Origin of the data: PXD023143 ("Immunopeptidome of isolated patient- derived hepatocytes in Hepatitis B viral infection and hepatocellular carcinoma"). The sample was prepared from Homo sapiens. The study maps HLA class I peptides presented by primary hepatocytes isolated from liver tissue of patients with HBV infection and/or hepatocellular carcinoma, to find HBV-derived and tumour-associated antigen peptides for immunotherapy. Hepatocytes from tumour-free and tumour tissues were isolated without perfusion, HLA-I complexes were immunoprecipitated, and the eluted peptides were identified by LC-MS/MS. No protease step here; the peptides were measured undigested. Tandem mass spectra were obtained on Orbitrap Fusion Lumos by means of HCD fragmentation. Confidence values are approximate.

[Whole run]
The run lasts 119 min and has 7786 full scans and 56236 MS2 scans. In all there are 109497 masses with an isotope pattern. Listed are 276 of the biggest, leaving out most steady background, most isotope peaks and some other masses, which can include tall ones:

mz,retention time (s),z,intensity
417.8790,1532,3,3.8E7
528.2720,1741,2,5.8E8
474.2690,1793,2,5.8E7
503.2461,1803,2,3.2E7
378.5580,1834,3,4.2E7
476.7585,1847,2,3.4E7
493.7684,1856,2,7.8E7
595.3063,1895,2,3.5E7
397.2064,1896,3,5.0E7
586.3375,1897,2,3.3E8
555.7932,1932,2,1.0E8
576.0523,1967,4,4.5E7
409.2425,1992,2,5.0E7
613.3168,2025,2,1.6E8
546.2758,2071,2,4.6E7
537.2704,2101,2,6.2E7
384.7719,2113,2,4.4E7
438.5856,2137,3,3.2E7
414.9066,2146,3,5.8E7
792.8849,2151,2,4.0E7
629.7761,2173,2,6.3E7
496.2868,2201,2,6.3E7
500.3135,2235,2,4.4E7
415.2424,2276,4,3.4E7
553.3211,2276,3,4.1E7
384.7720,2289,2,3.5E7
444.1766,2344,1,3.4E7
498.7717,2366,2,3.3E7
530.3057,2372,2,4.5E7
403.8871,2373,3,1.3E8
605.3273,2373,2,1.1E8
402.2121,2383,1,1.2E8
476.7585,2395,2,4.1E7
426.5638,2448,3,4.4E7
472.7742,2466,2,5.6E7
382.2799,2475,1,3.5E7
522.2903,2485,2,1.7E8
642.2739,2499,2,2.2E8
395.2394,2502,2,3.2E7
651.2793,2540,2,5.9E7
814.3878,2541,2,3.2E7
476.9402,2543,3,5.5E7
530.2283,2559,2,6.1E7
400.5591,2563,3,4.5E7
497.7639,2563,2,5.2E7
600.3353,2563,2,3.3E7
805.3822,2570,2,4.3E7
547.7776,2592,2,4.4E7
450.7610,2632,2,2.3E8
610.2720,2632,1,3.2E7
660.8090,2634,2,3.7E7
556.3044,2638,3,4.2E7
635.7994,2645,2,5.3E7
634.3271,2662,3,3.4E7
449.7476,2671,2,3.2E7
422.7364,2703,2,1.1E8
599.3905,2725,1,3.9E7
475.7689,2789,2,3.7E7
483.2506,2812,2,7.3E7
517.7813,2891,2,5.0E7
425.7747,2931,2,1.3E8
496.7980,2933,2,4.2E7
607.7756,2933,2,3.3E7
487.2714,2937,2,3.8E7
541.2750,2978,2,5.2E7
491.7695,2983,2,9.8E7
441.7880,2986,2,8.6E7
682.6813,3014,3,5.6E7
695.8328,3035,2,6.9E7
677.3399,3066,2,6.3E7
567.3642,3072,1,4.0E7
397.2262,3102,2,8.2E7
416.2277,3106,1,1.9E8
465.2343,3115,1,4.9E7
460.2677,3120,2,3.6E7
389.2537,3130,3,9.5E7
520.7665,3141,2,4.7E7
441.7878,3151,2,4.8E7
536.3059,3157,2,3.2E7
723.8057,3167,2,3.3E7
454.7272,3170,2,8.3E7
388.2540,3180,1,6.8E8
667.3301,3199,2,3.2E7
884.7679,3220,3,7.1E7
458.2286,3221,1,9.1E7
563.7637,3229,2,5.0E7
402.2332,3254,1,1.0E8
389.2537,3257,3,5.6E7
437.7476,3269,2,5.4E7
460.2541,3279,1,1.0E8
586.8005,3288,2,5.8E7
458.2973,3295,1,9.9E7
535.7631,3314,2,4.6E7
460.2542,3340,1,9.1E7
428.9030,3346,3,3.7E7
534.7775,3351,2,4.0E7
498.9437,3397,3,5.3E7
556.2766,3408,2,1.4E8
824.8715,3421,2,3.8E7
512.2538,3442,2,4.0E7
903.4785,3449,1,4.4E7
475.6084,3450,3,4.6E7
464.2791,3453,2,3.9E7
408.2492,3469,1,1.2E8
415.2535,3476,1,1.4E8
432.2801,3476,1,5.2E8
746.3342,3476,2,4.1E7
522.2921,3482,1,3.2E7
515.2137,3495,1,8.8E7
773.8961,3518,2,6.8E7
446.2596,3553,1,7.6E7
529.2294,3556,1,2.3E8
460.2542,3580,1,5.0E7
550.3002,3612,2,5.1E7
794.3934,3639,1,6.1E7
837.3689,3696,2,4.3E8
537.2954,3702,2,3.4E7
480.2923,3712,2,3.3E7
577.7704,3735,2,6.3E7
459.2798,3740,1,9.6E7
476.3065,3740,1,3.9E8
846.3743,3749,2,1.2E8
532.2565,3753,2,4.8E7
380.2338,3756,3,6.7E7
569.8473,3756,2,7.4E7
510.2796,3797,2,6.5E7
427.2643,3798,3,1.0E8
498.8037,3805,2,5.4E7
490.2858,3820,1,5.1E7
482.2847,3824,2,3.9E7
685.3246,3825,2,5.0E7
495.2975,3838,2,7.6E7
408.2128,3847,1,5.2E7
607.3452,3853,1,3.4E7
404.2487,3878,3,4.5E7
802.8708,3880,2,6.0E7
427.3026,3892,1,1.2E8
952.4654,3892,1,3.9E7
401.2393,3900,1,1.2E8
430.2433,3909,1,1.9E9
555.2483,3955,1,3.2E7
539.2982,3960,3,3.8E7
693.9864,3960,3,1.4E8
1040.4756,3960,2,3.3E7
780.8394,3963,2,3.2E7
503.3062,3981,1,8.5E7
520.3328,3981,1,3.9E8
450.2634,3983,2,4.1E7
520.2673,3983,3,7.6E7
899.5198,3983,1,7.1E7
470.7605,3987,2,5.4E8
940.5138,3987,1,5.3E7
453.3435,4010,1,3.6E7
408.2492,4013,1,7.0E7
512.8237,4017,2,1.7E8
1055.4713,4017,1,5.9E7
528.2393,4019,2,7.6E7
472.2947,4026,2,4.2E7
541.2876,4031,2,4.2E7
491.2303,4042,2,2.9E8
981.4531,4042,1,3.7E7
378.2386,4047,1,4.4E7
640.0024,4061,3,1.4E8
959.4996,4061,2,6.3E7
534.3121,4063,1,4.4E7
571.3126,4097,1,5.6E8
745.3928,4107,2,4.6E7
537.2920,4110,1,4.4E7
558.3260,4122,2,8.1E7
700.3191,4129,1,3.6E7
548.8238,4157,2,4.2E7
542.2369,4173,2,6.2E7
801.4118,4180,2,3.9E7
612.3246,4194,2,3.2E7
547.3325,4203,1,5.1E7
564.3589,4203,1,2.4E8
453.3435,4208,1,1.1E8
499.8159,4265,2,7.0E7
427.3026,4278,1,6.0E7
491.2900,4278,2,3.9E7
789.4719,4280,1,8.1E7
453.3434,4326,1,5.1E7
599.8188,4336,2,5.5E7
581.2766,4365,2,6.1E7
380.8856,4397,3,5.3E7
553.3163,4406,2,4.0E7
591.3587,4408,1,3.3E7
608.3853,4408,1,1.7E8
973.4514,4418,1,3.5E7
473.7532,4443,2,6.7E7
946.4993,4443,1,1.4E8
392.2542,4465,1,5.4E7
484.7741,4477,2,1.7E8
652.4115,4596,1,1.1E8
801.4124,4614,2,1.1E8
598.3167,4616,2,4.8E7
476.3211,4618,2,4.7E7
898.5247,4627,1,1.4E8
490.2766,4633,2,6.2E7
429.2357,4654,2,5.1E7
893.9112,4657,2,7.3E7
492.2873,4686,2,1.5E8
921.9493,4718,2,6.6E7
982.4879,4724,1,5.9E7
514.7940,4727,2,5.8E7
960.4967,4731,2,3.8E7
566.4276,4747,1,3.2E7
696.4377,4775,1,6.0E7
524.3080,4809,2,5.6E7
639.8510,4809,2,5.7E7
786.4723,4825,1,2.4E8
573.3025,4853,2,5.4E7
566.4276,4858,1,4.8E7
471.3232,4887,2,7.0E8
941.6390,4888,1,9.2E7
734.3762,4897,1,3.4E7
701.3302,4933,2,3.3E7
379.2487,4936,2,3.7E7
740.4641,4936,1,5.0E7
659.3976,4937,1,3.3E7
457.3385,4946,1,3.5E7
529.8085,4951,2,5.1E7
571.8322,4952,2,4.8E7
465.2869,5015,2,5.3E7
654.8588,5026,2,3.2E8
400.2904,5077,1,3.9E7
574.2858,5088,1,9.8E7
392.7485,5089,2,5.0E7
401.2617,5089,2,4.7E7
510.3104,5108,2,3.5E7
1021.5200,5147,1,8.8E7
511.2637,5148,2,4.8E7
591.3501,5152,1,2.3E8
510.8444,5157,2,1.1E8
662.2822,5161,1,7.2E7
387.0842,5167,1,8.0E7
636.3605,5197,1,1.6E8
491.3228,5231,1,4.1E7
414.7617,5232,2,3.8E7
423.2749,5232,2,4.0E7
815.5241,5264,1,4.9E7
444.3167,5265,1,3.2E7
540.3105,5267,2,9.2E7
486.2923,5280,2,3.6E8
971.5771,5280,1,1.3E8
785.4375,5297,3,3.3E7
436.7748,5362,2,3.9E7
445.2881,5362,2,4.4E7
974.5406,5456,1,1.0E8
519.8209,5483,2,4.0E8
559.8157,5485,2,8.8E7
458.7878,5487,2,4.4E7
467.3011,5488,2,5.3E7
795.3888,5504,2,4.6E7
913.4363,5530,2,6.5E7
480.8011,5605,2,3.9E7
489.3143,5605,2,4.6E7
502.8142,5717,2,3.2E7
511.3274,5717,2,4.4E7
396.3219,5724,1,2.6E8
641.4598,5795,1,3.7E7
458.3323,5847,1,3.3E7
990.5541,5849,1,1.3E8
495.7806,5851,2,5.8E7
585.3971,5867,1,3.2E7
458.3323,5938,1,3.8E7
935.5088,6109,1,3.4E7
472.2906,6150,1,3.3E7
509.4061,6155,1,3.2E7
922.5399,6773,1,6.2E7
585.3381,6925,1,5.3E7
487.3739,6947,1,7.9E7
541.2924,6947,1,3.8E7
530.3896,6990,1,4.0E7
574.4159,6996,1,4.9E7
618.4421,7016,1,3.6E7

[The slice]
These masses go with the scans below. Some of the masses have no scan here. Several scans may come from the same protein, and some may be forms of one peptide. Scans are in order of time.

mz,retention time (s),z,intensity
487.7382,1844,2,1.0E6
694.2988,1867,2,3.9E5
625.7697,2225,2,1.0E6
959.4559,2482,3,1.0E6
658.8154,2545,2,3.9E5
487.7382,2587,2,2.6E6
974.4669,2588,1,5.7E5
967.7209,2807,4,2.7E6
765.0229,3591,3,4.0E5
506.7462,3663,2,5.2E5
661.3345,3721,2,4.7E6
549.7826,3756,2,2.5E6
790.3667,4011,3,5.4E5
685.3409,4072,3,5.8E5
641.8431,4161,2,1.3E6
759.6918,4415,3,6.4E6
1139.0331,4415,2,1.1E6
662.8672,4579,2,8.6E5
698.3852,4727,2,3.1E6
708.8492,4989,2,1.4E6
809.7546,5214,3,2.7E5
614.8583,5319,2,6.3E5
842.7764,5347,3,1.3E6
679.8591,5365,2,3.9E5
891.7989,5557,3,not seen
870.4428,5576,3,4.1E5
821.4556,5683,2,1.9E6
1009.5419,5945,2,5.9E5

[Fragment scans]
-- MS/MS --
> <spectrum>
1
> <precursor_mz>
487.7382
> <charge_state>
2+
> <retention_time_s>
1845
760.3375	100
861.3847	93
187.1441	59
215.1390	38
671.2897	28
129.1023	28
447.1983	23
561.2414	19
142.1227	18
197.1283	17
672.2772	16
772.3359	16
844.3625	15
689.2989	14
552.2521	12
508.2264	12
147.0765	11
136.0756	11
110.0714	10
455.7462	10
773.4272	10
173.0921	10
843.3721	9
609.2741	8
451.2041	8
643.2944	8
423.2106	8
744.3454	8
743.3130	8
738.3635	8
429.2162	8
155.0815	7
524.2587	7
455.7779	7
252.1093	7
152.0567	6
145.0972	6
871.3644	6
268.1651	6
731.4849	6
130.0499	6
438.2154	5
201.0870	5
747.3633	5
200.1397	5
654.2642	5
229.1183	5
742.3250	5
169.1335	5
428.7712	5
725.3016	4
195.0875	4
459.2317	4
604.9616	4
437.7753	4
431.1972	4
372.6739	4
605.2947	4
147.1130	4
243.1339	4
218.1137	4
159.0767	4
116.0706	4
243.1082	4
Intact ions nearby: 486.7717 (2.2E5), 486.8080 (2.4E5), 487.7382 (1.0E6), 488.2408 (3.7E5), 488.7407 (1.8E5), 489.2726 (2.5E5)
Candidates:
1. ITAQNHGYA (prob. 99%)
Protein: Carbamoyl-phosphate synthase [ammonia], mitochondrial (CPS1, P31327)
Matched peaks: 447.1983 (y4); 561.2414 (y5); 689.2989 (y6); 760.3375 (y7); 861.3847 (y8); 431.1972 (y8 2+); 215.1390 (b2); 672.2772 (y6-NH3); 743.3130 (y7-NH3); 843.3721 (y8-H2O); 844.3625 (y8-NH3); 197.1283 (b2-H2O); 268.1651 (b3-H2O); 187.1441 (a2); 145.0972 (internal TA-CO); 155.0815 (internal TA-H2O); 173.0921 (internal TA); 195.0875 (internal HG); 243.1082 (internal QN); 252.1093 (internal NH); 451.2041 (internal AQNH); 110.0714 (imm(H)); 136.0756 (imm(Y))

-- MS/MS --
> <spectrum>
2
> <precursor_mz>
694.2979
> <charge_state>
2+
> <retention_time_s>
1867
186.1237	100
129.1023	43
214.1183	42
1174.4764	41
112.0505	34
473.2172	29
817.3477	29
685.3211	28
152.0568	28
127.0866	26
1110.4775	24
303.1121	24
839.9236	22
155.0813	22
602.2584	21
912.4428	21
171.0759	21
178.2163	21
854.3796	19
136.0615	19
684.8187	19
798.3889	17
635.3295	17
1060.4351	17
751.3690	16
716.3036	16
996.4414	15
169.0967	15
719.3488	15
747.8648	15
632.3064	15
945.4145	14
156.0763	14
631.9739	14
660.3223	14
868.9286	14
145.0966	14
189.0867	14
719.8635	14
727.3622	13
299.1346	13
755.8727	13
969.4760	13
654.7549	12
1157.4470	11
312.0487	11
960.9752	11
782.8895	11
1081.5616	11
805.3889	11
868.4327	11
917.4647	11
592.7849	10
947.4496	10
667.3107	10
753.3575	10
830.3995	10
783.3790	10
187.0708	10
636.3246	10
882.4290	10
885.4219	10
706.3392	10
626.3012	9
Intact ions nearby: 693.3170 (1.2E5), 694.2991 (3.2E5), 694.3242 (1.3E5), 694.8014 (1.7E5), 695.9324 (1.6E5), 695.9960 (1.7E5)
Candidates:
1. NVNDQTNEGIM[Oxidation]H (prob. 99%)
Protein: Carbamoyl-phosphate synthase [ammonia], mitochondrial (CPS1, P31327)
Matched peaks: 156.0763 (y1); 303.1121 (y2); 473.2172 (y4); 602.2584 (y5); 716.3036 (y6); 817.3477 (y7); 945.4145 (y8); 1060.4351 (y9); 1174.4764 (y10); 214.1183 (b2); 996.4414 (y9-CH4SO); 1110.4775 (y10-CH4SO); 1157.4470 (y10-NH3); 186.1237 (a2)

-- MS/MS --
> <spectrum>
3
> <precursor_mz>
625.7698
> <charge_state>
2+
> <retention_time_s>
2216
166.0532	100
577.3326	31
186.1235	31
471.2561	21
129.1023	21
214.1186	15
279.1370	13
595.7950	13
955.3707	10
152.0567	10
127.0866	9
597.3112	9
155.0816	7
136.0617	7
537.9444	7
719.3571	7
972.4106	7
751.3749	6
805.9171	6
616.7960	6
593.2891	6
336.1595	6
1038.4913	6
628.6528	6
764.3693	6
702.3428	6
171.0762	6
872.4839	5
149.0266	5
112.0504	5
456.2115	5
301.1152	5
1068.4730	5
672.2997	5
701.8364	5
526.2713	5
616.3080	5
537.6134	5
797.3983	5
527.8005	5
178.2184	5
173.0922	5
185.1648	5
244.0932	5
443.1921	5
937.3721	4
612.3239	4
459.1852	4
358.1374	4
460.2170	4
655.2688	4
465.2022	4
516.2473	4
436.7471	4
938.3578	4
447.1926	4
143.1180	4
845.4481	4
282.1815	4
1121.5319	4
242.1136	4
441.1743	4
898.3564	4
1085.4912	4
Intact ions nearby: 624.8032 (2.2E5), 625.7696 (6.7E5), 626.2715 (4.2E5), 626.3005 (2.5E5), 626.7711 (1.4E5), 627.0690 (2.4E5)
Relative to scan 2, the neutral mass is about 137.06 Da lighter. Shared peaks include that scan's b2. Moved by the same mass: scan 2's y2 to 166.0532 (y1 here), y4 to 336.1595 (y3 here), y5 to 465.2022 (y4 here).
Candidates:
1. NVNDQTNEGIM[Oxidation] (prob. 99%)
Protein: Carbamoyl-phosphate synthase [ammonia], mitochondrial (CPS1, P31327)
Matched peaks: 166.0532 (y1); 279.1370 (y2); 336.1595 (y3); 465.2022 (y4); 214.1186 (b2); 443.1921 (b4); 672.2997 (b6); 972.4106 (b9); 1085.4912 (b10); 447.1926 (y4-H2O); 655.2688 (b6-NH3); 898.3564 (b8-NH3); 955.3707 (b9-NH3); 1068.4730 (b10-NH3); 186.1235 (a2); 301.1152 (internal NEG); 358.1374 (internal NDQ); 459.1852 (internal NDQT)

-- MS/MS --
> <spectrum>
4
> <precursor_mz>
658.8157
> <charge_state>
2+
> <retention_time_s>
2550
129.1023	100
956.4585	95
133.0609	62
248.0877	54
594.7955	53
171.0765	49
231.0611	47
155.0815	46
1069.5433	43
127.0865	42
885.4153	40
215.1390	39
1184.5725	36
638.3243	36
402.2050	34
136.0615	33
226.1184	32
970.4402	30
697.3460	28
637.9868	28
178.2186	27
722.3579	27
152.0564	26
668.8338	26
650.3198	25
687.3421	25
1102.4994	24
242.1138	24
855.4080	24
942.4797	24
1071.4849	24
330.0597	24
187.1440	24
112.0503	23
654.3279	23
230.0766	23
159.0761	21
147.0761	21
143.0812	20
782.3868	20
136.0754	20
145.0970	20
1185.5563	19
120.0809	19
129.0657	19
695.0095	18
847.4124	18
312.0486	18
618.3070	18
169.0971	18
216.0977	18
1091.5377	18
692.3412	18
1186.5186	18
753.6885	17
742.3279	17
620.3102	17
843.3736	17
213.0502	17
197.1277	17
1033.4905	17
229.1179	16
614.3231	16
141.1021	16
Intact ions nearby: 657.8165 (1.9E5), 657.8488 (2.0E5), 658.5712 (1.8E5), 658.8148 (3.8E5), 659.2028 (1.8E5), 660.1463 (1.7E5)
Candidates:
1. ITAQNHGYALDN (prob. 95%)
Protein: Carbamoyl-phosphate synthase [ammonia], mitochondrial (CPS1, P31327)
Matched peaks: 133.0609 (y1); 248.0877 (y2); 1102.4994 (y10); 215.1390 (b2); 722.3579 (b7); 885.4153 (b8); 956.4585 (b9); 1069.5433 (b10); 1184.5725 (b11); 230.0766 (y2-H2O); 231.0611 (y2-NH3); 1186.5186 (y11-NH3); 197.1277 (b2-H2O); 187.1440 (a2); 136.0754 (imm(Y))

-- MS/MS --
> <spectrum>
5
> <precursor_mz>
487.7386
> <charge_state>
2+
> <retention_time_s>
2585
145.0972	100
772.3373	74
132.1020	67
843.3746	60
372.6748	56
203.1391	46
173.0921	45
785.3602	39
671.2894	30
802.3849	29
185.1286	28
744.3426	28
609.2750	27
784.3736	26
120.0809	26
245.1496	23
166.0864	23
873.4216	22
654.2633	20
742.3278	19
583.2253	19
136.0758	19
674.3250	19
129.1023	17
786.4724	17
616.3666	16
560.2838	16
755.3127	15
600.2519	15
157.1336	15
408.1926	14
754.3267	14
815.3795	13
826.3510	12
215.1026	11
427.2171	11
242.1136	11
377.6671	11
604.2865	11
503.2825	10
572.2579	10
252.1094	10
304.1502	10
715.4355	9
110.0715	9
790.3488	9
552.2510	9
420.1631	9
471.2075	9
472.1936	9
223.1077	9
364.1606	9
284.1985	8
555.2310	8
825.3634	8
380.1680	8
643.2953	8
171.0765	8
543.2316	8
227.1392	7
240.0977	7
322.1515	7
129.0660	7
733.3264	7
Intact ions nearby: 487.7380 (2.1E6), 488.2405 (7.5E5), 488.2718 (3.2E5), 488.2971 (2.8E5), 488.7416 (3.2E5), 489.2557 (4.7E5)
Candidates:
1. TAQNHGYAL (prob. 99%)
Protein: Carbamoyl-phosphate synthase [ammonia], mitochondrial (CPS1, P31327)
Matched peaks: 132.1020 (y1); 203.1391 (y2); 560.2838 (y5); 674.3250 (y6); 802.3849 (y7); 873.4216 (y8); 173.0921 (b2); 552.2510 (b5); 609.2750 (b6); 772.3373 (b7); 843.3746 (b8); 185.1286 (y2-H2O); 785.3602 (y7-NH3); 754.3267 (b7-H2O); 755.3127 (b7-NH3); 377.6671 (b7-H2O 2+); 825.3634 (b8-H2O); 826.3510 (b8-NH3); 145.0972 (a2); 744.3426 (a7); 815.3795 (a8); 252.1094 (internal NH); 380.1680 (internal QNH); 472.1936 (internal NHGY); 110.0715 (imm(H)); 136.0758 (imm(Y))
Likely co-fragmented peptide: STAVLVGEAK/2 at m/z 487.78, with 503.2825 (y5); 616.3666 (y6); 715.4355 (y7); 786.4724 (y8)

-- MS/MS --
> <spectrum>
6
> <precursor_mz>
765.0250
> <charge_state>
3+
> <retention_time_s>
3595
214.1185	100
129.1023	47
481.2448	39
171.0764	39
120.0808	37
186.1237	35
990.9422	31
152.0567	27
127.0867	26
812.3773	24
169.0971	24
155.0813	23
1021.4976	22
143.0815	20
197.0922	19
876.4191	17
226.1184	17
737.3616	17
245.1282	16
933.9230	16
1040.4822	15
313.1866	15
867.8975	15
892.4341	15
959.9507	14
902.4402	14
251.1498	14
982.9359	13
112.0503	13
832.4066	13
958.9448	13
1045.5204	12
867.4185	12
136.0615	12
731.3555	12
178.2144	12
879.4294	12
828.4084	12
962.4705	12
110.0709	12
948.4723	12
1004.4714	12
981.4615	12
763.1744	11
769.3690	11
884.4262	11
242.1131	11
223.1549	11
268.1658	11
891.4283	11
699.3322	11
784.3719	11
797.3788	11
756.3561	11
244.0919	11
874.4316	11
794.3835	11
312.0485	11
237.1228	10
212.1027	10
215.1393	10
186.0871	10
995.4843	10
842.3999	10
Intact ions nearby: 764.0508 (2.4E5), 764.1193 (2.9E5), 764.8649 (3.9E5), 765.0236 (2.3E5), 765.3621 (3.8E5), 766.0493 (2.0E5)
Candidates:
1. VNVNDQTNEGIM[Oxidation]HESKPFFA (prob. 90%)
Protein: Carbamoyl-phosphate synthase [ammonia], mitochondrial (CPS1, P31327)
Matched peaks: 237.1228 (y2); 481.2448 (y4); 962.4705 (y8); 812.3773 (y14 2+); 876.4191 (y15 2+); 933.9230 (y16 2+); 990.9422 (y17 2+); 1040.4822 (y18 2+); 214.1185 (b2); 313.1866 (b3); 867.8975 (y15-NH3 2+); 958.9448 (y17-CH4SO 2+); 197.0922 (b2-NH3); 186.1237 (a2); 110.0709 (imm(H)); 120.0808 (imm(F))

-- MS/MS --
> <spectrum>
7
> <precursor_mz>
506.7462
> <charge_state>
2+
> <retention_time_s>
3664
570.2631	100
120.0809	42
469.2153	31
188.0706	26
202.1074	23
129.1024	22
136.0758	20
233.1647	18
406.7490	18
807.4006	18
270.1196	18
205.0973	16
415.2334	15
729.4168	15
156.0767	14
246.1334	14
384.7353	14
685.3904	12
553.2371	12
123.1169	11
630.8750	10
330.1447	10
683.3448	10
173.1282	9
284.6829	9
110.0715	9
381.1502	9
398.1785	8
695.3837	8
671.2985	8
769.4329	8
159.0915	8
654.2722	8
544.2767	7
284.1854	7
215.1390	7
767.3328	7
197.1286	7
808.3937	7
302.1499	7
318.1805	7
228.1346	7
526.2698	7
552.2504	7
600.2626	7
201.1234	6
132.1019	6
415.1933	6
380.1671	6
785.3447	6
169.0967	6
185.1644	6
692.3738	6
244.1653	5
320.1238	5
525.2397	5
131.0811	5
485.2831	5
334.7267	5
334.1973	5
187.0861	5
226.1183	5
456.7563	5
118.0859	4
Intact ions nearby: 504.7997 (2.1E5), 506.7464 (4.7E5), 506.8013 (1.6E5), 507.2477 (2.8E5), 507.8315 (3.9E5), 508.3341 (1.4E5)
Candidates:
1. [Gln->pyro-Glu]-QAFITAQNH (prob. 99%)
Protein: Carbamoyl-phosphate synthase [ammonia], mitochondrial (CPS1, P31327)
Matched peaks: 156.0767 (y1); 270.1196 (y2); 398.1785 (y3); 469.2153 (y4); 570.2631 (y5); 683.3448 (y6); 330.1447 (b3); 544.2767 (b5); 380.1671 (y3-H2O); 381.1502 (y3-NH3); 552.2504 (y5-H2O); 553.2371 (y5-NH3); 526.2698 (b5-H2O); 302.1499 (a3); 415.1933 (internal TAQN); 110.0715 (imm(H)); 120.0809 (imm(F))

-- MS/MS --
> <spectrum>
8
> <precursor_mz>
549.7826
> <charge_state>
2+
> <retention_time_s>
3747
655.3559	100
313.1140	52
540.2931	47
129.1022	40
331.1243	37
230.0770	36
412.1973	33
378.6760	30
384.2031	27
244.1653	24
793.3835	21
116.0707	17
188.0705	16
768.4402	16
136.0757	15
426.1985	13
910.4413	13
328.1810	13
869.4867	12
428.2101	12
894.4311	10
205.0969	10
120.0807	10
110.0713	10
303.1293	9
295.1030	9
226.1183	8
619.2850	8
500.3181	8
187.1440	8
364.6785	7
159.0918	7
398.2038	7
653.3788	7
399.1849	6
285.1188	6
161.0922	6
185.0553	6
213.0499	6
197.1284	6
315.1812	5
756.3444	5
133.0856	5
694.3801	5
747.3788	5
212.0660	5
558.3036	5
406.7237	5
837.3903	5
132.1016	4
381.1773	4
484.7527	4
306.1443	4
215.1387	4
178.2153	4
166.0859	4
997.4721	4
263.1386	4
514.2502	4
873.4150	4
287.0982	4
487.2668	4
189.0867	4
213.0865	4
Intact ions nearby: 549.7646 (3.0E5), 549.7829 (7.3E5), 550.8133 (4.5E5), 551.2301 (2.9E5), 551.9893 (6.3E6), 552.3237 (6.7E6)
Candidates:
1. DNTLPAGWKP (prob. 99%)
Protein: Carbamoyl-phosphate synthase [ammonia], mitochondrial (CPS1, P31327)
Matched peaks: 116.0707 (y1); 244.1653 (y2); 487.2668 (y4); 558.3036 (y5); 655.3559 (y6); 328.1810 (y6 2+); 768.4402 (y7); 869.4867 (y8); 230.0770 (b2); 331.1243 (b3); 212.0660 (b2-H2O); 213.0499 (b2-NH3); 313.1140 (b3-H2O); 426.1985 (b4-H2O); 837.3903 (b8-H2O); 303.1293 (a3); 187.1440 (internal TL-CO); 197.1284 (internal TL-H2O); 215.1387 (internal TL); 226.1183 (internal PAG); 315.1812 (internal WK); 412.1973 (internal PAGW); 540.2931 (internal PAGWK); 159.0918 (imm(W))

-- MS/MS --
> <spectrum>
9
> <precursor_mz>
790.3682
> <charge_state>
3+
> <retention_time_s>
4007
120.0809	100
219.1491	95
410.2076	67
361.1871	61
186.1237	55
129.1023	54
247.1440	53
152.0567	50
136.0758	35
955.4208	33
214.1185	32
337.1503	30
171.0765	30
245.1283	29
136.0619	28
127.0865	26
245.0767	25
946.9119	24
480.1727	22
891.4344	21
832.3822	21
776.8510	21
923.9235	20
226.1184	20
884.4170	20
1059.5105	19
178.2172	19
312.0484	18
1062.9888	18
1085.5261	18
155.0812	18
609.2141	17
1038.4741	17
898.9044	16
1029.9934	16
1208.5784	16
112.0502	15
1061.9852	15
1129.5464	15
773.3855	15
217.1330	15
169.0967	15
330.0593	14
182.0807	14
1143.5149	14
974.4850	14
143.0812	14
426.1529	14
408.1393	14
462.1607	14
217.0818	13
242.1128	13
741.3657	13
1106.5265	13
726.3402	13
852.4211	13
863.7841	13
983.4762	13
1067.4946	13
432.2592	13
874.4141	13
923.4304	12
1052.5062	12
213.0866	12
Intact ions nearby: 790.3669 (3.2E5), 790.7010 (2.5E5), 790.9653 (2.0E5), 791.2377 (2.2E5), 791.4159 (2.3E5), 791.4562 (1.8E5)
Candidates:
1. FVNVNDQTNEGIM[Oxidation]HESKPFF (prob. 90%)
Protein: Carbamoyl-phosphate synthase [ammonia], mitochondrial (CPS1, P31327)
Matched peaks: 410.2076 (y3); 891.4344 (y7); 1038.4741 (y8); 1208.5784 (y10); 726.3402 (y12 2+); 776.8510 (y13 2+); 955.4208 (y16 2+); 1061.9852 (y18 2+); 247.1440 (b2); 361.1871 (b3); 874.4141 (y7-NH3); 832.3822 (y14-NH3 2+); 923.4304 (y16-CH4SO 2+); 946.9119 (y16-NH3 2+); 1143.5149 (b10-H2O); 219.1491 (a2); 120.0809 (imm(F))

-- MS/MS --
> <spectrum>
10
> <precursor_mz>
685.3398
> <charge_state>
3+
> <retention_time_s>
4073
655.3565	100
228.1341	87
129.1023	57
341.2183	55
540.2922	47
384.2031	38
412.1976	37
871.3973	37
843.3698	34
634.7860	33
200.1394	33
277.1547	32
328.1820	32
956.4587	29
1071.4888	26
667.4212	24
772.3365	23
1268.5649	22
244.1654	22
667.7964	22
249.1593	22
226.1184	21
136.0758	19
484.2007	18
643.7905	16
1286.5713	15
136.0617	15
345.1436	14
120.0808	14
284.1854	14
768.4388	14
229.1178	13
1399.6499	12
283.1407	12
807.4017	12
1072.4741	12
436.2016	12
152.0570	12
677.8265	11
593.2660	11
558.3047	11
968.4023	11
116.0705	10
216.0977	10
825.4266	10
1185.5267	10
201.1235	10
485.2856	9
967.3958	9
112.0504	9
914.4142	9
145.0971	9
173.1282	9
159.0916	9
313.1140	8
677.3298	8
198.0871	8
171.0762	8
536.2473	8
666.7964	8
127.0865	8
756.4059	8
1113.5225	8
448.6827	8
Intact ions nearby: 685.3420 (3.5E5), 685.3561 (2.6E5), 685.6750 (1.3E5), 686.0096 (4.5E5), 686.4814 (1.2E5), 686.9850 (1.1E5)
Compared with scan 8, the neutral mass is about 955.45 Da heavier. Recurring here: scan 8's y1, y2, y5, y6, y6 2+ and y7. Shifted by that mass: that scan's b2 to 1185.5267 (b11 here), b3 to 1286.5713 (b12 here).
Candidates:
1. TAQNHGYALDNTLPAGWKP (prob. 99%)
Protein: Carbamoyl-phosphate synthase [ammonia], mitochondrial (CPS1, P31327)
Matched peaks: 116.0705 (y1); 244.1654 (y2); 558.3047 (y5); 655.3565 (y6); 328.1820 (y6 2+); 768.4388 (y7); 772.3365 (b7); 843.3698 (b8); 956.4587 (b9); 1071.4888 (b10); 536.2473 (b10 2+); 1185.5267 (b11); 593.2660 (b11 2+); 1286.5713 (b12); 643.7905 (b12 2+); 1399.6499 (b13); 283.1407 (b3-H2O); 1268.5649 (b12-H2O); 634.7860 (b12-H2O 2+); 145.0971 (a2); 226.1184 (internal PAG); 412.1976 (internal PAGW); 540.2922 (internal PAGWK); 136.0758 (imm(Y)); 159.0916 (imm(W))

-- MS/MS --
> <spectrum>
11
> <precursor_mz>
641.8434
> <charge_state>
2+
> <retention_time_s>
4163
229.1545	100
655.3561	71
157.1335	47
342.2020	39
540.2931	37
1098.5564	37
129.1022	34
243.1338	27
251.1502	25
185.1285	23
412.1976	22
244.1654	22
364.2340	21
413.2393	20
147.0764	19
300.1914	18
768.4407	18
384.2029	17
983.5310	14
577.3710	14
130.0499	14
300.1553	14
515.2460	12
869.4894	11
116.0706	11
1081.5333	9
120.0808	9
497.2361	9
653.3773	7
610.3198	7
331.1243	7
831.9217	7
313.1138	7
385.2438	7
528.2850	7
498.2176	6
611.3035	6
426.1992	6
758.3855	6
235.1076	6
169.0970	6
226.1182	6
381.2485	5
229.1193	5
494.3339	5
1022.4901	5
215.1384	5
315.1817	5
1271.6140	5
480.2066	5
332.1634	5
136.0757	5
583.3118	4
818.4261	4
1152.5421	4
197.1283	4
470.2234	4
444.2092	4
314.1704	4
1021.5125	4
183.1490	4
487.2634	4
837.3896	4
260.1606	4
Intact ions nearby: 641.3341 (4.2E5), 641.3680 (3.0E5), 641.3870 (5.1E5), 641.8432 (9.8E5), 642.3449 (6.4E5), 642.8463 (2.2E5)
Against scan 8, the neutral mass is about 184.12 Da heavier. The peaks in common include that scan's y1, y2, y4, y6, y7 and y8. Shifted by that mass: that scan's b3 to 515.2460 (b5 here).
Candidates:
1. ALDNTLPAGWKP (prob. 99%)
Protein: Carbamoyl-phosphate synthase [ammonia], mitochondrial (CPS1, P31327)
Matched peaks: 116.0706 (y1); 244.1654 (y2); 487.2634 (y4); 655.3561 (y6); 768.4407 (y7); 869.4894 (y8); 983.5310 (y9); 1098.5564 (y10); 185.1285 (b2); 300.1553 (b3); 515.2460 (b5); 1081.5333 (y10-NH3); 497.2361 (b5-H2O); 498.2176 (b5-NH3); 610.3198 (b6-H2O); 611.3035 (b6-NH3); 1021.5125 (b10-H2O); 1022.4901 (b10-NH3); 157.1335 (a2); 226.1182 (internal PAG); 313.1138 (internal DNT-H2O); 331.1243 (internal DNT); 412.1976 (internal PAGW); 444.2092 (internal LDNT); 540.2931 (internal PAGWK)

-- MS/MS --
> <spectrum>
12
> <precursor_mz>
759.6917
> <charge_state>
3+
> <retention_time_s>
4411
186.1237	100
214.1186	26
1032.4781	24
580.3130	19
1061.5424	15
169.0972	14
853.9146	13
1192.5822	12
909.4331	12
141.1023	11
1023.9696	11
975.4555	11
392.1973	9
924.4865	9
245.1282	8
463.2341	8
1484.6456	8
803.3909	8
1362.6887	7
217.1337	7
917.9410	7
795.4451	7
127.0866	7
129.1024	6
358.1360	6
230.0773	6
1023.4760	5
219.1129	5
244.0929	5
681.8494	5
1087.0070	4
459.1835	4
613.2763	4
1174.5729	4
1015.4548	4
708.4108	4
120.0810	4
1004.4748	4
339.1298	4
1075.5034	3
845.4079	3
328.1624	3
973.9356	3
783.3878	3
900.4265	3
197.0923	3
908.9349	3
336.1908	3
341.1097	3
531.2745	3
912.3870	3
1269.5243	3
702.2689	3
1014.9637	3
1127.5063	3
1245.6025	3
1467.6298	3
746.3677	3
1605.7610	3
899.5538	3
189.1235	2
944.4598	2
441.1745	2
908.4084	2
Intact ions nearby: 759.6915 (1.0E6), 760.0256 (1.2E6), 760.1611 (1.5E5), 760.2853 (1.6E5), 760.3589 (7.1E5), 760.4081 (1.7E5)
Compared with scan 2, the neutral mass is about 889.47 Da heavier. Recurring here: that scan's b2. Shifted by that mass: that scan's y2 to 1192.5822 (y10 here), y4 to 1362.6887 (y12 here), y6 to 1605.7610 (y14 here).
Candidates:
1. NVNDQTNEGIMHESKPFFAV (prob. 99%)
Protein: Carbamoyl-phosphate synthase [ammonia], mitochondrial (CPS1, P31327)
Matched peaks: 189.1235 (y2); 336.1908 (y3); 580.3130 (y5); 708.4108 (y6); 795.4451 (y7); 924.4865 (y8); 1061.5424 (y9); 531.2745 (y9 2+); 1192.5822 (y10); 1362.6887 (y12); 681.8494 (y12 2+); 746.3677 (y13 2+); 1605.7610 (y14); 803.3909 (y14 2+); 853.9146 (y15 2+); 917.9410 (y16 2+); 975.4555 (y17 2+); 1032.4781 (y18 2+); 214.1186 (b2); 328.1624 (b3); 1174.5729 (y10-H2O); 845.4079 (y15-NH3 2+); 908.9349 (y16-H2O 2+); 909.4331 (y16-NH3 2+); 1023.4760 (y18-H2O 2+); 1023.9696 (y18-NH3 2+); 197.0923 (b2-NH3); 186.1237 (a2); 217.1337 (internal PF-CO); 219.1129 (internal FA); 230.0773 (internal ND); 244.0929 (internal DQ); 245.1282 (internal PF); 358.1360 (internal NDQ); 392.1973 (internal PFF); 459.1835 (internal NDQT); 463.2341 (internal PFFA); 120.0810 (imm(F))

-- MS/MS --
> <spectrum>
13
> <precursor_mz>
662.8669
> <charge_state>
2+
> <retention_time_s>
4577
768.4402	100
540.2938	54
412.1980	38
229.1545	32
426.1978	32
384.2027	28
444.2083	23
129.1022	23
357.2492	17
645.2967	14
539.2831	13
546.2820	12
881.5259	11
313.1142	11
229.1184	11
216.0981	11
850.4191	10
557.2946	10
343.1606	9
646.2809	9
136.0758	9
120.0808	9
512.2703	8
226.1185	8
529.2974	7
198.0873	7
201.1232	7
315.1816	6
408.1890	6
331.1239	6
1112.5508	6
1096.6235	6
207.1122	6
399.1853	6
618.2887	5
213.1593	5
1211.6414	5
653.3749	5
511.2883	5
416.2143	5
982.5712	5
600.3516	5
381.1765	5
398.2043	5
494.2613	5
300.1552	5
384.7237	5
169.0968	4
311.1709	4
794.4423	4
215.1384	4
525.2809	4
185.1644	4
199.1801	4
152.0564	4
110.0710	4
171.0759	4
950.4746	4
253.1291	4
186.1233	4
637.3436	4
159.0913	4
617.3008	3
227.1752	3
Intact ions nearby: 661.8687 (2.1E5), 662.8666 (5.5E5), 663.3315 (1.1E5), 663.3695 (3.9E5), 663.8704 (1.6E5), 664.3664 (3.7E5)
Candidates:
1. LDNTLPAGWKPL (prob. 99%)
Protein: Carbamoyl-phosphate synthase [ammonia], mitochondrial (CPS1, P31327)
Matched peaks: 229.1545 (y2); 357.2492 (y3); 600.3516 (y5); 768.4402 (y7); 384.7237 (y7 2+); 881.5259 (y8); 982.5712 (y9); 1096.6235 (y10); 1211.6414 (y11); 229.1184 (b2); 343.1606 (b3); 444.2083 (b4); 557.2946 (b5); 540.2938 (y10-NH3 2+); 426.1978 (b4-H2O); 539.2831 (b5-H2O); 950.4746 (b9-H2O); 201.1232 (a2); 416.2143 (a4); 529.2974 (a5); 169.0968 (internal PA); 198.0873 (internal NT-H2O); 215.1384 (internal TL); 216.0981 (internal NT); 226.1185 (internal PAG); 313.1142 (internal DNT-H2O); 315.1816 (internal WK); 331.1239 (internal DNT); 412.1980 (internal PAGW); 637.3436 (internal PAGWKP); 159.0913 (imm(W))

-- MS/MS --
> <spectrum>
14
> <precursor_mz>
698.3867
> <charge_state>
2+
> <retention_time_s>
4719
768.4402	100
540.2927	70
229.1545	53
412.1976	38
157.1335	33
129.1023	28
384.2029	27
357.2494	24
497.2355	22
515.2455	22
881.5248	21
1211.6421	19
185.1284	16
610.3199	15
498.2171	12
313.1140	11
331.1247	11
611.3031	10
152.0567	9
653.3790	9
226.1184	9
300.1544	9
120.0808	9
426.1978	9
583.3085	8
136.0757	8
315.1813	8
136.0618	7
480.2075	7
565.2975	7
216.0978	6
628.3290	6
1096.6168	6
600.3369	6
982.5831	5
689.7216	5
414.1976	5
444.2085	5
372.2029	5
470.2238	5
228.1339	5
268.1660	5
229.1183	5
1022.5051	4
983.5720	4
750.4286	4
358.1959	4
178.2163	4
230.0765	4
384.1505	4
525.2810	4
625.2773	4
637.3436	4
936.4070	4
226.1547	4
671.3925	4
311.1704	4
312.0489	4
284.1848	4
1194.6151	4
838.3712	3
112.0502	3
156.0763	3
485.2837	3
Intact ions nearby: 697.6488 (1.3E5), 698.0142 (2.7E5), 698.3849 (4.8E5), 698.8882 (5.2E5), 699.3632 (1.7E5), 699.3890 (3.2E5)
Against scan 13, the neutral mass is about 71.04 Da heavier. Recurring here: scan 13's y2, y3, y7, y8, y10 and y11. Shifted by that mass: that scan's b2 to 300.1544 (b3 here), b3 to 414.1976 (b4 here), b4 to 515.2455 (b5 here), b5 to 628.3290 (b6 here), y5 to 671.3925 (y6 here).
Candidates:
1. ALDNTLPAGWKPL (prob. 99%)
Protein: Carbamoyl-phosphate synthase [ammonia], mitochondrial (CPS1, P31327)
Matched peaks: 229.1545 (y2); 357.2494 (y3); 671.3925 (y6); 768.4402 (y7); 881.5248 (y8); 1096.6168 (y10); 1211.6421 (y11); 185.1284 (b2); 300.1544 (b3); 414.1976 (b4); 515.2455 (b5); 628.3290 (b6); 540.2927 (y10-NH3 2+); 1194.6151 (y11-NH3); 497.2355 (b5-H2O); 498.2171 (b5-NH3); 610.3199 (b6-H2O); 611.3031 (b6-NH3); 157.1335 (a2); 600.3369 (a6); 216.0978 (internal NT); 226.1184 (internal PAG); 226.1547 (internal KP); 229.1183 (internal LD); 230.0765 (internal DN); 313.1140 (internal DNT-H2O); 315.1813 (internal WK); 331.1247 (internal DNT); 372.2029 (internal GWK); 412.1976 (internal PAGW); 444.2085 (internal LDNT); 637.3436 (internal PAGWKP)

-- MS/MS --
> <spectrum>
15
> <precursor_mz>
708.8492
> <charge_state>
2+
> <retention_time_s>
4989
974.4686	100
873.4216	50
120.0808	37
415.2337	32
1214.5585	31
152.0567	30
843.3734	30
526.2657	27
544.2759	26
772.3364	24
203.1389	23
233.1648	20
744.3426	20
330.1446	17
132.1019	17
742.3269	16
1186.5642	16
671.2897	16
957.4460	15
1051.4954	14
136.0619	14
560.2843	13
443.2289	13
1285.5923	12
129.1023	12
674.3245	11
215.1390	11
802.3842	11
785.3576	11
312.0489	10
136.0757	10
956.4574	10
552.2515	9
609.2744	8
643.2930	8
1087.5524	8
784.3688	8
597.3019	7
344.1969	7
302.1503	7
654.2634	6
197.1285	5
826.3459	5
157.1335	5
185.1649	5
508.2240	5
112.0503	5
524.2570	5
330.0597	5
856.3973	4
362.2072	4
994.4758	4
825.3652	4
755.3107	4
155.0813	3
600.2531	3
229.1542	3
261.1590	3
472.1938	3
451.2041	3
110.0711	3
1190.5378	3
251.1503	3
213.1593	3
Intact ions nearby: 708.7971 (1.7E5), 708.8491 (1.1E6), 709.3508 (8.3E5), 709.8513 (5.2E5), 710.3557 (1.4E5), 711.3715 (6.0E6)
Against scan 7, the neutral mass is about 404.21 Da heavier. Shared peaks include that scan's b3 and b5. Moved by the same mass: that scan's y1 to 560.2843 (y5 here), y2 to 674.3245 (y6 here), y3 to 802.3842 (y7 here), y4 to 873.4216 (y8 here), y5 to 974.4686 (y9 here).
Candidates:
1. [Gln->pyro-Glu]-QAFITAQNHGYAL (prob. 99%)
Protein: Carbamoyl-phosphate synthase [ammonia], mitochondrial (CPS1, P31327)
Matched peaks: 132.1019 (y1); 203.1389 (y2); 560.2843 (y5); 674.3245 (y6); 802.3842 (y7); 873.4216 (y8); 974.4686 (y9); 1087.5524 (y10); 330.1446 (b3); 443.2289 (b4); 544.2759 (b5); 994.4758 (b9); 1051.4954 (b10); 1214.5585 (b11); 1285.5923 (b12); 785.3576 (y7-NH3); 856.3973 (y8-NH3); 956.4574 (y9-H2O); 957.4460 (y9-NH3); 526.2657 (b5-H2O); 597.3019 (b6-H2O); 155.0813 (a2); 302.1503 (a3); 415.2337 (a4); 1186.5642 (a11); 197.1285 (internal IT-H2O); 215.1390 (internal IT); 233.1648 (internal FI-CO); 261.1590 (internal FI); 344.1969 (internal FIT-H2O); 362.2072 (internal FIT); 451.2041 (internal AQNH); 472.1938 (internal NHGY); 110.0711 (imm(H)); 120.0808 (imm(F)); 136.0757 (imm(Y))

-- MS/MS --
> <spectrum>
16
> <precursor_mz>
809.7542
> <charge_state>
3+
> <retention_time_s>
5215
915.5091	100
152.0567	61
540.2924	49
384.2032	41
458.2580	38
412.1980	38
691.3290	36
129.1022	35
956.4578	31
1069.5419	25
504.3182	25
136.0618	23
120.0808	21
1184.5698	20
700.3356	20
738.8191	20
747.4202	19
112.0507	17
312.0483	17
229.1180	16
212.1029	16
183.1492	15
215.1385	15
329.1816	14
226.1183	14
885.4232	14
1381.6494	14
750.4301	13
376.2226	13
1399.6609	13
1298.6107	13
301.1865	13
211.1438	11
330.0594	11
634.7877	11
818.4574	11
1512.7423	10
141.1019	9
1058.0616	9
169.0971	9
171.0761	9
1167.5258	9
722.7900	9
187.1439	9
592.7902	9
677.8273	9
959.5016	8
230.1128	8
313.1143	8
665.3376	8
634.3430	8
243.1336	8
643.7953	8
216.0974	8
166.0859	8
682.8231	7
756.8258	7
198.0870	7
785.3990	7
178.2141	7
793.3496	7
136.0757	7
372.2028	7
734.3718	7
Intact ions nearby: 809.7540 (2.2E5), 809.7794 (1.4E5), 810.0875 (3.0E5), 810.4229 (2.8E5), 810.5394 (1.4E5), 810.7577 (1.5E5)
Compared with scan 4, the neutral mass is about 1110.62 Da heavier. Shared peaks include that scan's b2, b8, b9, b10 and b11.
Candidates:
1. ITAQNHGYALDNTLPAGWKPLF (prob. 99%)
Protein: Carbamoyl-phosphate synthase [ammonia], mitochondrial (CPS1, P31327)
Matched peaks: 166.0859 (y1); 376.2226 (y3); 504.3182 (y4); 747.4202 (y6); 818.4574 (y7); 915.5091 (y8); 458.2580 (y8 2+); 215.1385 (b2); 665.3376 (b6); 885.4232 (b8); 956.4578 (b9); 1069.5419 (b10); 1184.5698 (b11); 592.7902 (b11 2+); 1298.6107 (b12); 1399.6609 (b13); 700.3356 (b13 2+); 1512.7423 (b14); 1381.6494 (b13-H2O); 691.3290 (b13-H2O 2+); 187.1439 (a2); 141.1019 (internal PA-CO); 169.0971 (internal PA); 183.1492 (internal LP-CO); 198.0870 (internal NT-H2O); 211.1438 (internal LP); 216.0974 (internal NT); 226.1183 (internal PAG); 229.1180 (internal LD); 329.1816 (internal NTL); 372.2028 (internal GWK); 412.1980 (internal PAGW); 540.2924 (internal PAGWK); 120.0808 (imm(F)); 136.0757 (imm(Y))

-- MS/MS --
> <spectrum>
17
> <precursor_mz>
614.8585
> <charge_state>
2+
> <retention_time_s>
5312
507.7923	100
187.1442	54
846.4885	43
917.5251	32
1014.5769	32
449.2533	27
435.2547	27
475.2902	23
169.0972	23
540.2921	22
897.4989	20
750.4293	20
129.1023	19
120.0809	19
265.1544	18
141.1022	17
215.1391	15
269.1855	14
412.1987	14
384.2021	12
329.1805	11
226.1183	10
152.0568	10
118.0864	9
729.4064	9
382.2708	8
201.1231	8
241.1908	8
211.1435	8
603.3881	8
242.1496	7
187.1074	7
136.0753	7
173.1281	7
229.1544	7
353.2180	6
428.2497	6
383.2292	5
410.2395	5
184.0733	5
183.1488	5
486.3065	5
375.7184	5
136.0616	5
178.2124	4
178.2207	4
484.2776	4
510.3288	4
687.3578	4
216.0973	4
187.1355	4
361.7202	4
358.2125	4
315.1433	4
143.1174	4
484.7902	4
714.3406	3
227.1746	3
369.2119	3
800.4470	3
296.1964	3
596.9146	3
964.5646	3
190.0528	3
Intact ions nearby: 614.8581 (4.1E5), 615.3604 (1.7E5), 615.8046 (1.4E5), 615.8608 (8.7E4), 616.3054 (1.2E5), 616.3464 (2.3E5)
Candidates:
1. TLPAGWKPLFV (prob. 99%)
Protein: Carbamoyl-phosphate synthase [ammonia], mitochondrial (CPS1, P31327)
Matched peaks: 118.0864 (y1); 265.1544 (y2); 475.2902 (y4); 603.3881 (y5); 846.4885 (y7); 917.5251 (y8); 1014.5769 (y9); 507.7923 (y9 2+); 215.1391 (b2); 383.2292 (b4); 964.5646 (b9); 187.1442 (a2); 141.1022 (internal PA-CO); 169.0972 (internal PA); 183.1488 (internal LP-CO); 211.1435 (internal LP); 226.1183 (internal PAG); 315.1433 (internal AGW); 358.2125 (internal PLF); 412.1987 (internal PAGW); 486.3065 (internal KPLF); 540.2921 (internal PAGWK); 120.0809 (imm(F))

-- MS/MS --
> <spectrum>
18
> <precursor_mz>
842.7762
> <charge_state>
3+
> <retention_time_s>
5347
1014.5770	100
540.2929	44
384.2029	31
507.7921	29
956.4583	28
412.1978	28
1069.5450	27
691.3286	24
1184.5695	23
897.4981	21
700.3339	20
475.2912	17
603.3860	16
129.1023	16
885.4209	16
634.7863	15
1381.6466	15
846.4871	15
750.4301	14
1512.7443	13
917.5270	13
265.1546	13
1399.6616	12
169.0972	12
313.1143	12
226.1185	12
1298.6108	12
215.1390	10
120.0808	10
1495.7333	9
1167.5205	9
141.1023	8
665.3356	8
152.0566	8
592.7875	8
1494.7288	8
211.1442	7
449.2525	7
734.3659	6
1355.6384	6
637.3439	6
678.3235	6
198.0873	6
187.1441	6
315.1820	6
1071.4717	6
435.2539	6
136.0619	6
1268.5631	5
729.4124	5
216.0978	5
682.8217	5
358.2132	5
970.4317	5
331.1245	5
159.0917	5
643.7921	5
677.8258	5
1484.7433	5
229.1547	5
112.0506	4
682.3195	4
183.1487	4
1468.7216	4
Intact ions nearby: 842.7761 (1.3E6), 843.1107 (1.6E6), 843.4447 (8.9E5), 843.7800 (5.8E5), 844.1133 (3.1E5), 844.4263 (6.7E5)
Against scan 16, this peptide measures about 99.07 Da heavier. Shared peaks include scan 16's b9, b10, b11, b11 2+, b12, b13, b13 2+ and b14. Shifted by that mass: that scan's y1 to 265.1546 (y2 here), y3 to 475.2912 (y4 here), y4 to 603.3860 (y5 here), y6 to 846.4871 (y7 here), y7 to 917.5270 (y8 here).
Candidates:
1. ITAQNHGYALDNTLPAGWKPLFV (prob. 99%)
Protein: Carbamoyl-phosphate synthase [ammonia], mitochondrial (CPS1, P31327)
Matched peaks: 265.1546 (y2); 475.2912 (y4); 603.3860 (y5); 846.4871 (y7); 917.5270 (y8); 1014.5770 (y9); 507.7921 (y9 2+); 215.1390 (b2); 665.3356 (b6); 885.4209 (b8); 956.4583 (b9); 1069.5450 (b10); 1184.5695 (b11); 592.7875 (b11 2+); 1298.6108 (b12); 1399.6616 (b13); 700.3339 (b13 2+); 1512.7443 (b14); 1381.6466 (b13-H2O); 691.3286 (b13-H2O 2+); 1494.7288 (b14-H2O); 187.1441 (a2); 637.3439 (a6); 1484.7433 (a14); 141.1023 (internal PA-CO); 169.0972 (internal PA); 183.1487 (internal LP-CO); 198.0873 (internal NT-H2O); 211.1442 (internal LP); 216.0978 (internal NT); 226.1185 (internal PAG); 313.1143 (internal DNT-H2O); 315.1820 (internal WK); 331.1245 (internal DNT); 358.2132 (internal PLF); 412.1978 (internal PAGW); 540.2929 (internal PAGWK); 120.0808 (imm(F)); 159.0917 (imm(W)); 1495.7333 (b14-H2O iso1)

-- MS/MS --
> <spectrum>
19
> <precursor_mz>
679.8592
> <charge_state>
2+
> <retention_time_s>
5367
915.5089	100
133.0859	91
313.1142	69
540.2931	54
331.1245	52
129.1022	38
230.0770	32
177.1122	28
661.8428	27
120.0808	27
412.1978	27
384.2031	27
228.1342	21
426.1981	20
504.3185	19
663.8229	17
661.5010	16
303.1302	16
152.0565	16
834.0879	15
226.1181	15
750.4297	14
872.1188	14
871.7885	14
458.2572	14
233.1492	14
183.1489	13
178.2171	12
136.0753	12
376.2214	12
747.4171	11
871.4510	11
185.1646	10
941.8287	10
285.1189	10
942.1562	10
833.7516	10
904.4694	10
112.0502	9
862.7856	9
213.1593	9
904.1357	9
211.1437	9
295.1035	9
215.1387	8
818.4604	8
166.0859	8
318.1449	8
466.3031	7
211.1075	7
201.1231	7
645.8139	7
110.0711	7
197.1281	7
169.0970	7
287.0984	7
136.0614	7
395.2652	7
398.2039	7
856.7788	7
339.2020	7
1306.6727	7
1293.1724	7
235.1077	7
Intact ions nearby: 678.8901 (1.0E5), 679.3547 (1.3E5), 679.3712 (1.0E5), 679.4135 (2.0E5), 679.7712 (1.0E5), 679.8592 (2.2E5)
Against scan 8, this peptide measures about 260.15 Da heavier. Shared peaks include that scan's b2 and b3. Moved by the same mass: scan 8's y1 to 376.2214 (y3 here), y2 to 504.3185 (y4 here), y4 to 747.4171 (y6 here), y5 to 818.4604 (y7 here), y6 to 915.5089 (y8 here).
Candidates:
1. DNTLPAGWKPLF (prob. 99%)
Protein: Carbamoyl-phosphate synthase [ammonia], mitochondrial (CPS1, P31327)
Matched peaks: 166.0859 (y1); 376.2214 (y3); 504.3185 (y4); 747.4171 (y6); 818.4604 (y7); 915.5089 (y8); 458.2572 (y8 2+); 230.0770 (b2); 331.1245 (b3); 313.1142 (b3-H2O); 426.1981 (b4-H2O); 303.1302 (a3); 226.1181 (internal PAG); 339.2020 (internal LPAG); 412.1978 (internal PAGW); 540.2931 (internal PAGWK); 120.0808 (imm(F))

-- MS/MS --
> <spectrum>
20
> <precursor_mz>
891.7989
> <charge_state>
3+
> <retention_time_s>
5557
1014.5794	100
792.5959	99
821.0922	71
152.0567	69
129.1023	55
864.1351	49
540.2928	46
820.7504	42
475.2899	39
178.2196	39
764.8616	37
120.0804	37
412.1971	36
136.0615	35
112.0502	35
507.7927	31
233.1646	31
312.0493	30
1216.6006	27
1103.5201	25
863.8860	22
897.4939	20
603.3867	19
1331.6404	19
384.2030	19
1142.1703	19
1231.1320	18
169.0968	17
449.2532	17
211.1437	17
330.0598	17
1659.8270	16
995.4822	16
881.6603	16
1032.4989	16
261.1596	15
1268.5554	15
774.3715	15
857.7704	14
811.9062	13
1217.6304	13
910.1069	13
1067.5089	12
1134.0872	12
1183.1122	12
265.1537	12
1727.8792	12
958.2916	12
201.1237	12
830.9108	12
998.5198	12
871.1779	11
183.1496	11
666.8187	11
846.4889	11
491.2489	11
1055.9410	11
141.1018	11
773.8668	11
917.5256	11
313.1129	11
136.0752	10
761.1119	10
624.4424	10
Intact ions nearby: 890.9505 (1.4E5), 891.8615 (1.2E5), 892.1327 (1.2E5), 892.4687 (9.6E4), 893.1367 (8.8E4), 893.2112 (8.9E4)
Compared with scan 18, this peptide measures about 147.07 Da heavier. The peaks in common include scan 18's y2, y4, y5, y7, y8, y9 and y9 2+. Moved by the same mass, divided by the ion's charge: scan 18's b8 to 1032.4989 (b9 here), b9 to 1103.5201 (b10 here), b10 to 1216.6006 (b11 here), b11 to 1331.6404 (b12 here), b13 2+ to 773.8668 (b14 2+ here).
Candidates:
1. FITAQNHGYALDNTLPAGWKPLFV (prob. 99%)
Protein: Carbamoyl-phosphate synthase [ammonia], mitochondrial (CPS1, P31327)
Matched peaks: 265.1537 (y2); 475.2899 (y4); 603.3867 (y5); 846.4889 (y7); 917.5256 (y8); 1014.5794 (y9); 507.7927 (y9 2+); 261.1596 (b2); 1032.4989 (b9); 1103.5201 (b10); 1216.6006 (b11); 1331.6404 (b12); 773.8668 (b14 2+); 1659.8270 (b15); 764.8616 (b14-H2O 2+); 233.1646 (a2); 412.1971 (internal PAGW); 540.2928 (internal PAGWK); 120.0804 (imm(F)); 136.0752 (imm(Y)); 774.3715 (b14 2+ iso1)

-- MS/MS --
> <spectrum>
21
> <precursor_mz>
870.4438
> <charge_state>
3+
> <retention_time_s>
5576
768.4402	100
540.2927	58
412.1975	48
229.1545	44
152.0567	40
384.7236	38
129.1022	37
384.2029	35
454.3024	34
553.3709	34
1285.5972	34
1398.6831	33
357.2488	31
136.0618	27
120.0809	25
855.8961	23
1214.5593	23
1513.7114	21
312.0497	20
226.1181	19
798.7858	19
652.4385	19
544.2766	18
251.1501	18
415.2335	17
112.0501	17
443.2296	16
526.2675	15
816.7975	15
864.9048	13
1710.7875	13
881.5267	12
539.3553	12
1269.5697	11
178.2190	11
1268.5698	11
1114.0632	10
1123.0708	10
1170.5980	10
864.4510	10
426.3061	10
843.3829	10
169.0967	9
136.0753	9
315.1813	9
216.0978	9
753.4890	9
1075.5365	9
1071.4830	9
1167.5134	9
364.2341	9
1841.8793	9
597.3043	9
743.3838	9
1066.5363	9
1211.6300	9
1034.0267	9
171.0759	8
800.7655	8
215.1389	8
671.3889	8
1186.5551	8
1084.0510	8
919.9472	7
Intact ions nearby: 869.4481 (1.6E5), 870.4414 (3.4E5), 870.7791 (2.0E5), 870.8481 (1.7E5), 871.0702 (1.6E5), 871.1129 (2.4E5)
Relative to scan 15, this peptide measures about 1192.63 Da heavier. Recurring here: scan 15's b4, b5, b11 and b12.
Candidates:
1. [Gln->pyro-Glu]-QAFITAQNHGYALDNTLPAGWKPL (prob. 99%)
Protein: Carbamoyl-phosphate synthase [ammonia], mitochondrial (CPS1, P31327)
Matched peaks: 229.1545 (y2); 357.2488 (y3); 671.3889 (y6); 768.4402 (y7); 384.7236 (y7 2+); 881.5267 (y8); 1084.0510 (y20 2+); 443.2296 (b4); 544.2766 (b5); 1214.5593 (b11); 1285.5972 (b12); 1398.6831 (b13); 1513.7114 (b14); 864.9048 (b16 2+); 1841.8793 (b17); 540.2927 (y10-NH3 2+); 1075.5365 (y20-NH3 2+); 526.2675 (b5-H2O); 597.3043 (b6-H2O); 1268.5698 (b12-NH3); 1710.7875 (b16-H2O); 855.8961 (b16-H2O 2+); 415.2335 (a4); 169.0967 (internal PA); 215.1389 (internal IT); 216.0978 (internal NT); 226.1181 (internal PAG); 315.1813 (internal WK); 412.1975 (internal PAGW); 120.0809 (imm(F)); 136.0753 (imm(Y)); 1269.5697 (b12-NH3 iso1)

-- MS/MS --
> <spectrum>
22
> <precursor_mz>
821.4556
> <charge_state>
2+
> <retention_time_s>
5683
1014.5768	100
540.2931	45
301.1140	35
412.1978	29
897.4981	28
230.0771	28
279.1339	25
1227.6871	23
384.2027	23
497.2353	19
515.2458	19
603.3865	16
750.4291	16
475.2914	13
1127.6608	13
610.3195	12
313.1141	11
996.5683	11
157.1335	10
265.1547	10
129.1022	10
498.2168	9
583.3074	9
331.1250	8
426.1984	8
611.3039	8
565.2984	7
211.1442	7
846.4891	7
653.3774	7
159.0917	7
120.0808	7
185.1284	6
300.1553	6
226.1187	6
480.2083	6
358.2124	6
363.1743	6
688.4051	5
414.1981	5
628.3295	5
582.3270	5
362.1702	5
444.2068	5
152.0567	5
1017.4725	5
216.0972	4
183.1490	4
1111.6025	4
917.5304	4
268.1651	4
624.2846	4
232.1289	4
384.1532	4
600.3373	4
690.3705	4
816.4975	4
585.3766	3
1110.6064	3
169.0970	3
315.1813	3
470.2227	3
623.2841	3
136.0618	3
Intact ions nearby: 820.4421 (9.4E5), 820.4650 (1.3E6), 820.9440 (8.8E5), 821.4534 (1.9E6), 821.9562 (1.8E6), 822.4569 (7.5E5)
Compared with scan 14, this peptide measures about 246.14 Da heavier. Recurring here: that scan's b2, b3, b4, b5 and b6. Moved by the same mass: scan 14's y2 to 475.2914 (y4 here), y3 to 603.3865 (y5 here), y6 to 917.5304 (y8 here), y7 to 1014.5768 (y9 here), y8 to 1127.6608 (y10 here).
Candidates:
1. ALDNTLPAGWKPLFV (prob. 99%)
Protein: Carbamoyl-phosphate synthase [ammonia], mitochondrial (CPS1, P31327)
Matched peaks: 265.1547 (y2); 475.2914 (y4); 603.3865 (y5); 846.4891 (y7); 917.5304 (y8); 1014.5768 (y9); 1127.6608 (y10); 185.1284 (b2); 300.1553 (b3); 414.1981 (b4); 515.2458 (b5); 628.3295 (b6); 497.2353 (b5-H2O); 498.2168 (b5-NH3); 610.3195 (b6-H2O); 611.3039 (b6-NH3); 157.1335 (a2); 600.3373 (a6); 226.1187 (internal PAG); 313.1141 (internal DNT-H2O); 331.1250 (internal DNT); 358.2124 (internal PLF); 412.1978 (internal PAGW); 444.2068 (internal LDNT); 540.2931 (internal PAGWK); 120.0808 (imm(F)); 159.0917 (imm(W))

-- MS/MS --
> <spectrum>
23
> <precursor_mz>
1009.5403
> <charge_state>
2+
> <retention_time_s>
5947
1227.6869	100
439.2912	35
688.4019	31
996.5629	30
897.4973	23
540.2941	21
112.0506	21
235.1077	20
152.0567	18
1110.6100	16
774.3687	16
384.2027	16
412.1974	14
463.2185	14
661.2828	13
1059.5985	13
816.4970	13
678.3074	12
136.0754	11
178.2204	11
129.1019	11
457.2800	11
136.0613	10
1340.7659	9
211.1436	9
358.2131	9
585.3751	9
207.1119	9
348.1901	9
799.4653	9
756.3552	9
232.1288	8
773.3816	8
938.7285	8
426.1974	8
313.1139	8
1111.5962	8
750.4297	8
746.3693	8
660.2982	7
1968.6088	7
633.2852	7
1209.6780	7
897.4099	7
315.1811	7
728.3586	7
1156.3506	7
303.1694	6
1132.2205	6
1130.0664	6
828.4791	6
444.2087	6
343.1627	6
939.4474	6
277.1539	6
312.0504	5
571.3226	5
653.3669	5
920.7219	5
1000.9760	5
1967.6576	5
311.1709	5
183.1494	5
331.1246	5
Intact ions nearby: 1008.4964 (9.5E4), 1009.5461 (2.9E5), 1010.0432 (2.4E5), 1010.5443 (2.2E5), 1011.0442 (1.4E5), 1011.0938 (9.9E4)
Candidates:
1. YALDNTLPAGWKPLFVNV (prob. 99%)
Protein: Carbamoyl-phosphate synthase [ammonia], mitochondrial (CPS1, P31327)
Matched peaks: 232.1288 (y2); 688.4019 (y6); 816.4970 (y7); 1059.5985 (y9); 1227.6869 (y11); 1340.7659 (y12); 235.1077 (b2); 348.1901 (b3); 463.2185 (b4); 678.3074 (b6); 799.4653 (y7-NH3); 660.2982 (b6-H2O); 661.2828 (b6-NH3); 773.3816 (b7-H2O); 774.3687 (b7-NH3); 207.1119 (a2); 313.1139 (internal DNT-H2O); 331.1246 (internal DNT); 343.1627 (internal LDN); 358.2131 (internal PLF); 412.1974 (internal PAGW); 444.2087 (internal LDNT); 457.2800 (internal PLFV); 540.2941 (internal PAGWK); 571.3226 (internal PLFVN); 136.0754 (imm(Y))

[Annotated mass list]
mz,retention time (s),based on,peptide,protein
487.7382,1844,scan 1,ITAQNHGYA,CPS1
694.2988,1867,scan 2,NVNDQTNEGIM[Oxidation]H,CPS1
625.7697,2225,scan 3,NVNDQTNEGIM[Oxidation],CPS1
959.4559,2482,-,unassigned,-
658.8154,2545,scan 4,ITAQNHGYALDN,CPS1
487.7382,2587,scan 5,TAQNHGYAL,CPS1
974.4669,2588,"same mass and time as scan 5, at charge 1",TAQNHGYAL,CPS1
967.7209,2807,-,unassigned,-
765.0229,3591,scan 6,VNVNDQTNEGIM[Oxidation]HESKPFFA,CPS1
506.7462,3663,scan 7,[Gln->pyro-Glu]-QAFITAQNH,CPS1
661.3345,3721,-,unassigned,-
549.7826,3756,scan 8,DNTLPAGWKP,CPS1
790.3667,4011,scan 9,FVNVNDQTNEGIM[Oxidation]HESKPFF,CPS1
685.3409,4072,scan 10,TAQNHGYALDNTLPAGWKP,CPS1
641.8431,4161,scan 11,ALDNTLPAGWKP,CPS1
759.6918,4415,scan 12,NVNDQTNEGIMHESKPFFAV,CPS1
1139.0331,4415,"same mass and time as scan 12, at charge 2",NVNDQTNEGIMHESKPFFAV,CPS1
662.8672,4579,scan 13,LDNTLPAGWKPL,CPS1
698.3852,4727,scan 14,ALDNTLPAGWKPL,CPS1
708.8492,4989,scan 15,[Gln->pyro-Glu]-QAFITAQNHGYAL,CPS1
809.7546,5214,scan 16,ITAQNHGYALDNTLPAGWKPLF,CPS1
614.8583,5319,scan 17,TLPAGWKPLFV,CPS1
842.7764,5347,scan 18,ITAQNHGYALDNTLPAGWKPLFV,CPS1
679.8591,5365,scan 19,DNTLPAGWKPLF,CPS1
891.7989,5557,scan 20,FITAQNHGYALDNTLPAGWKPLFV,CPS1
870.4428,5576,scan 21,[Gln->pyro-Glu]-QAFITAQNHGYALDNTLPAGWKPL,CPS1
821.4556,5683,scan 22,ALDNTLPAGWKPLFV,CPS1
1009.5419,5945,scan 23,YALDNTLPAGWKPLFVNV,CPS1

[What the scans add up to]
- Scans 1, 2, 3, 4, 5, 6, 7, 8, 9, 10, 11, 12, 13, 14, 15, 16, 17, 18, 19, 20, 21, 22 and 23: 23 peptides of Carbamoyl-phosphate synthase [ammonia], mitochondrial (CPS1, P31327). These scans cover residues 329-374 of its 1500 residues.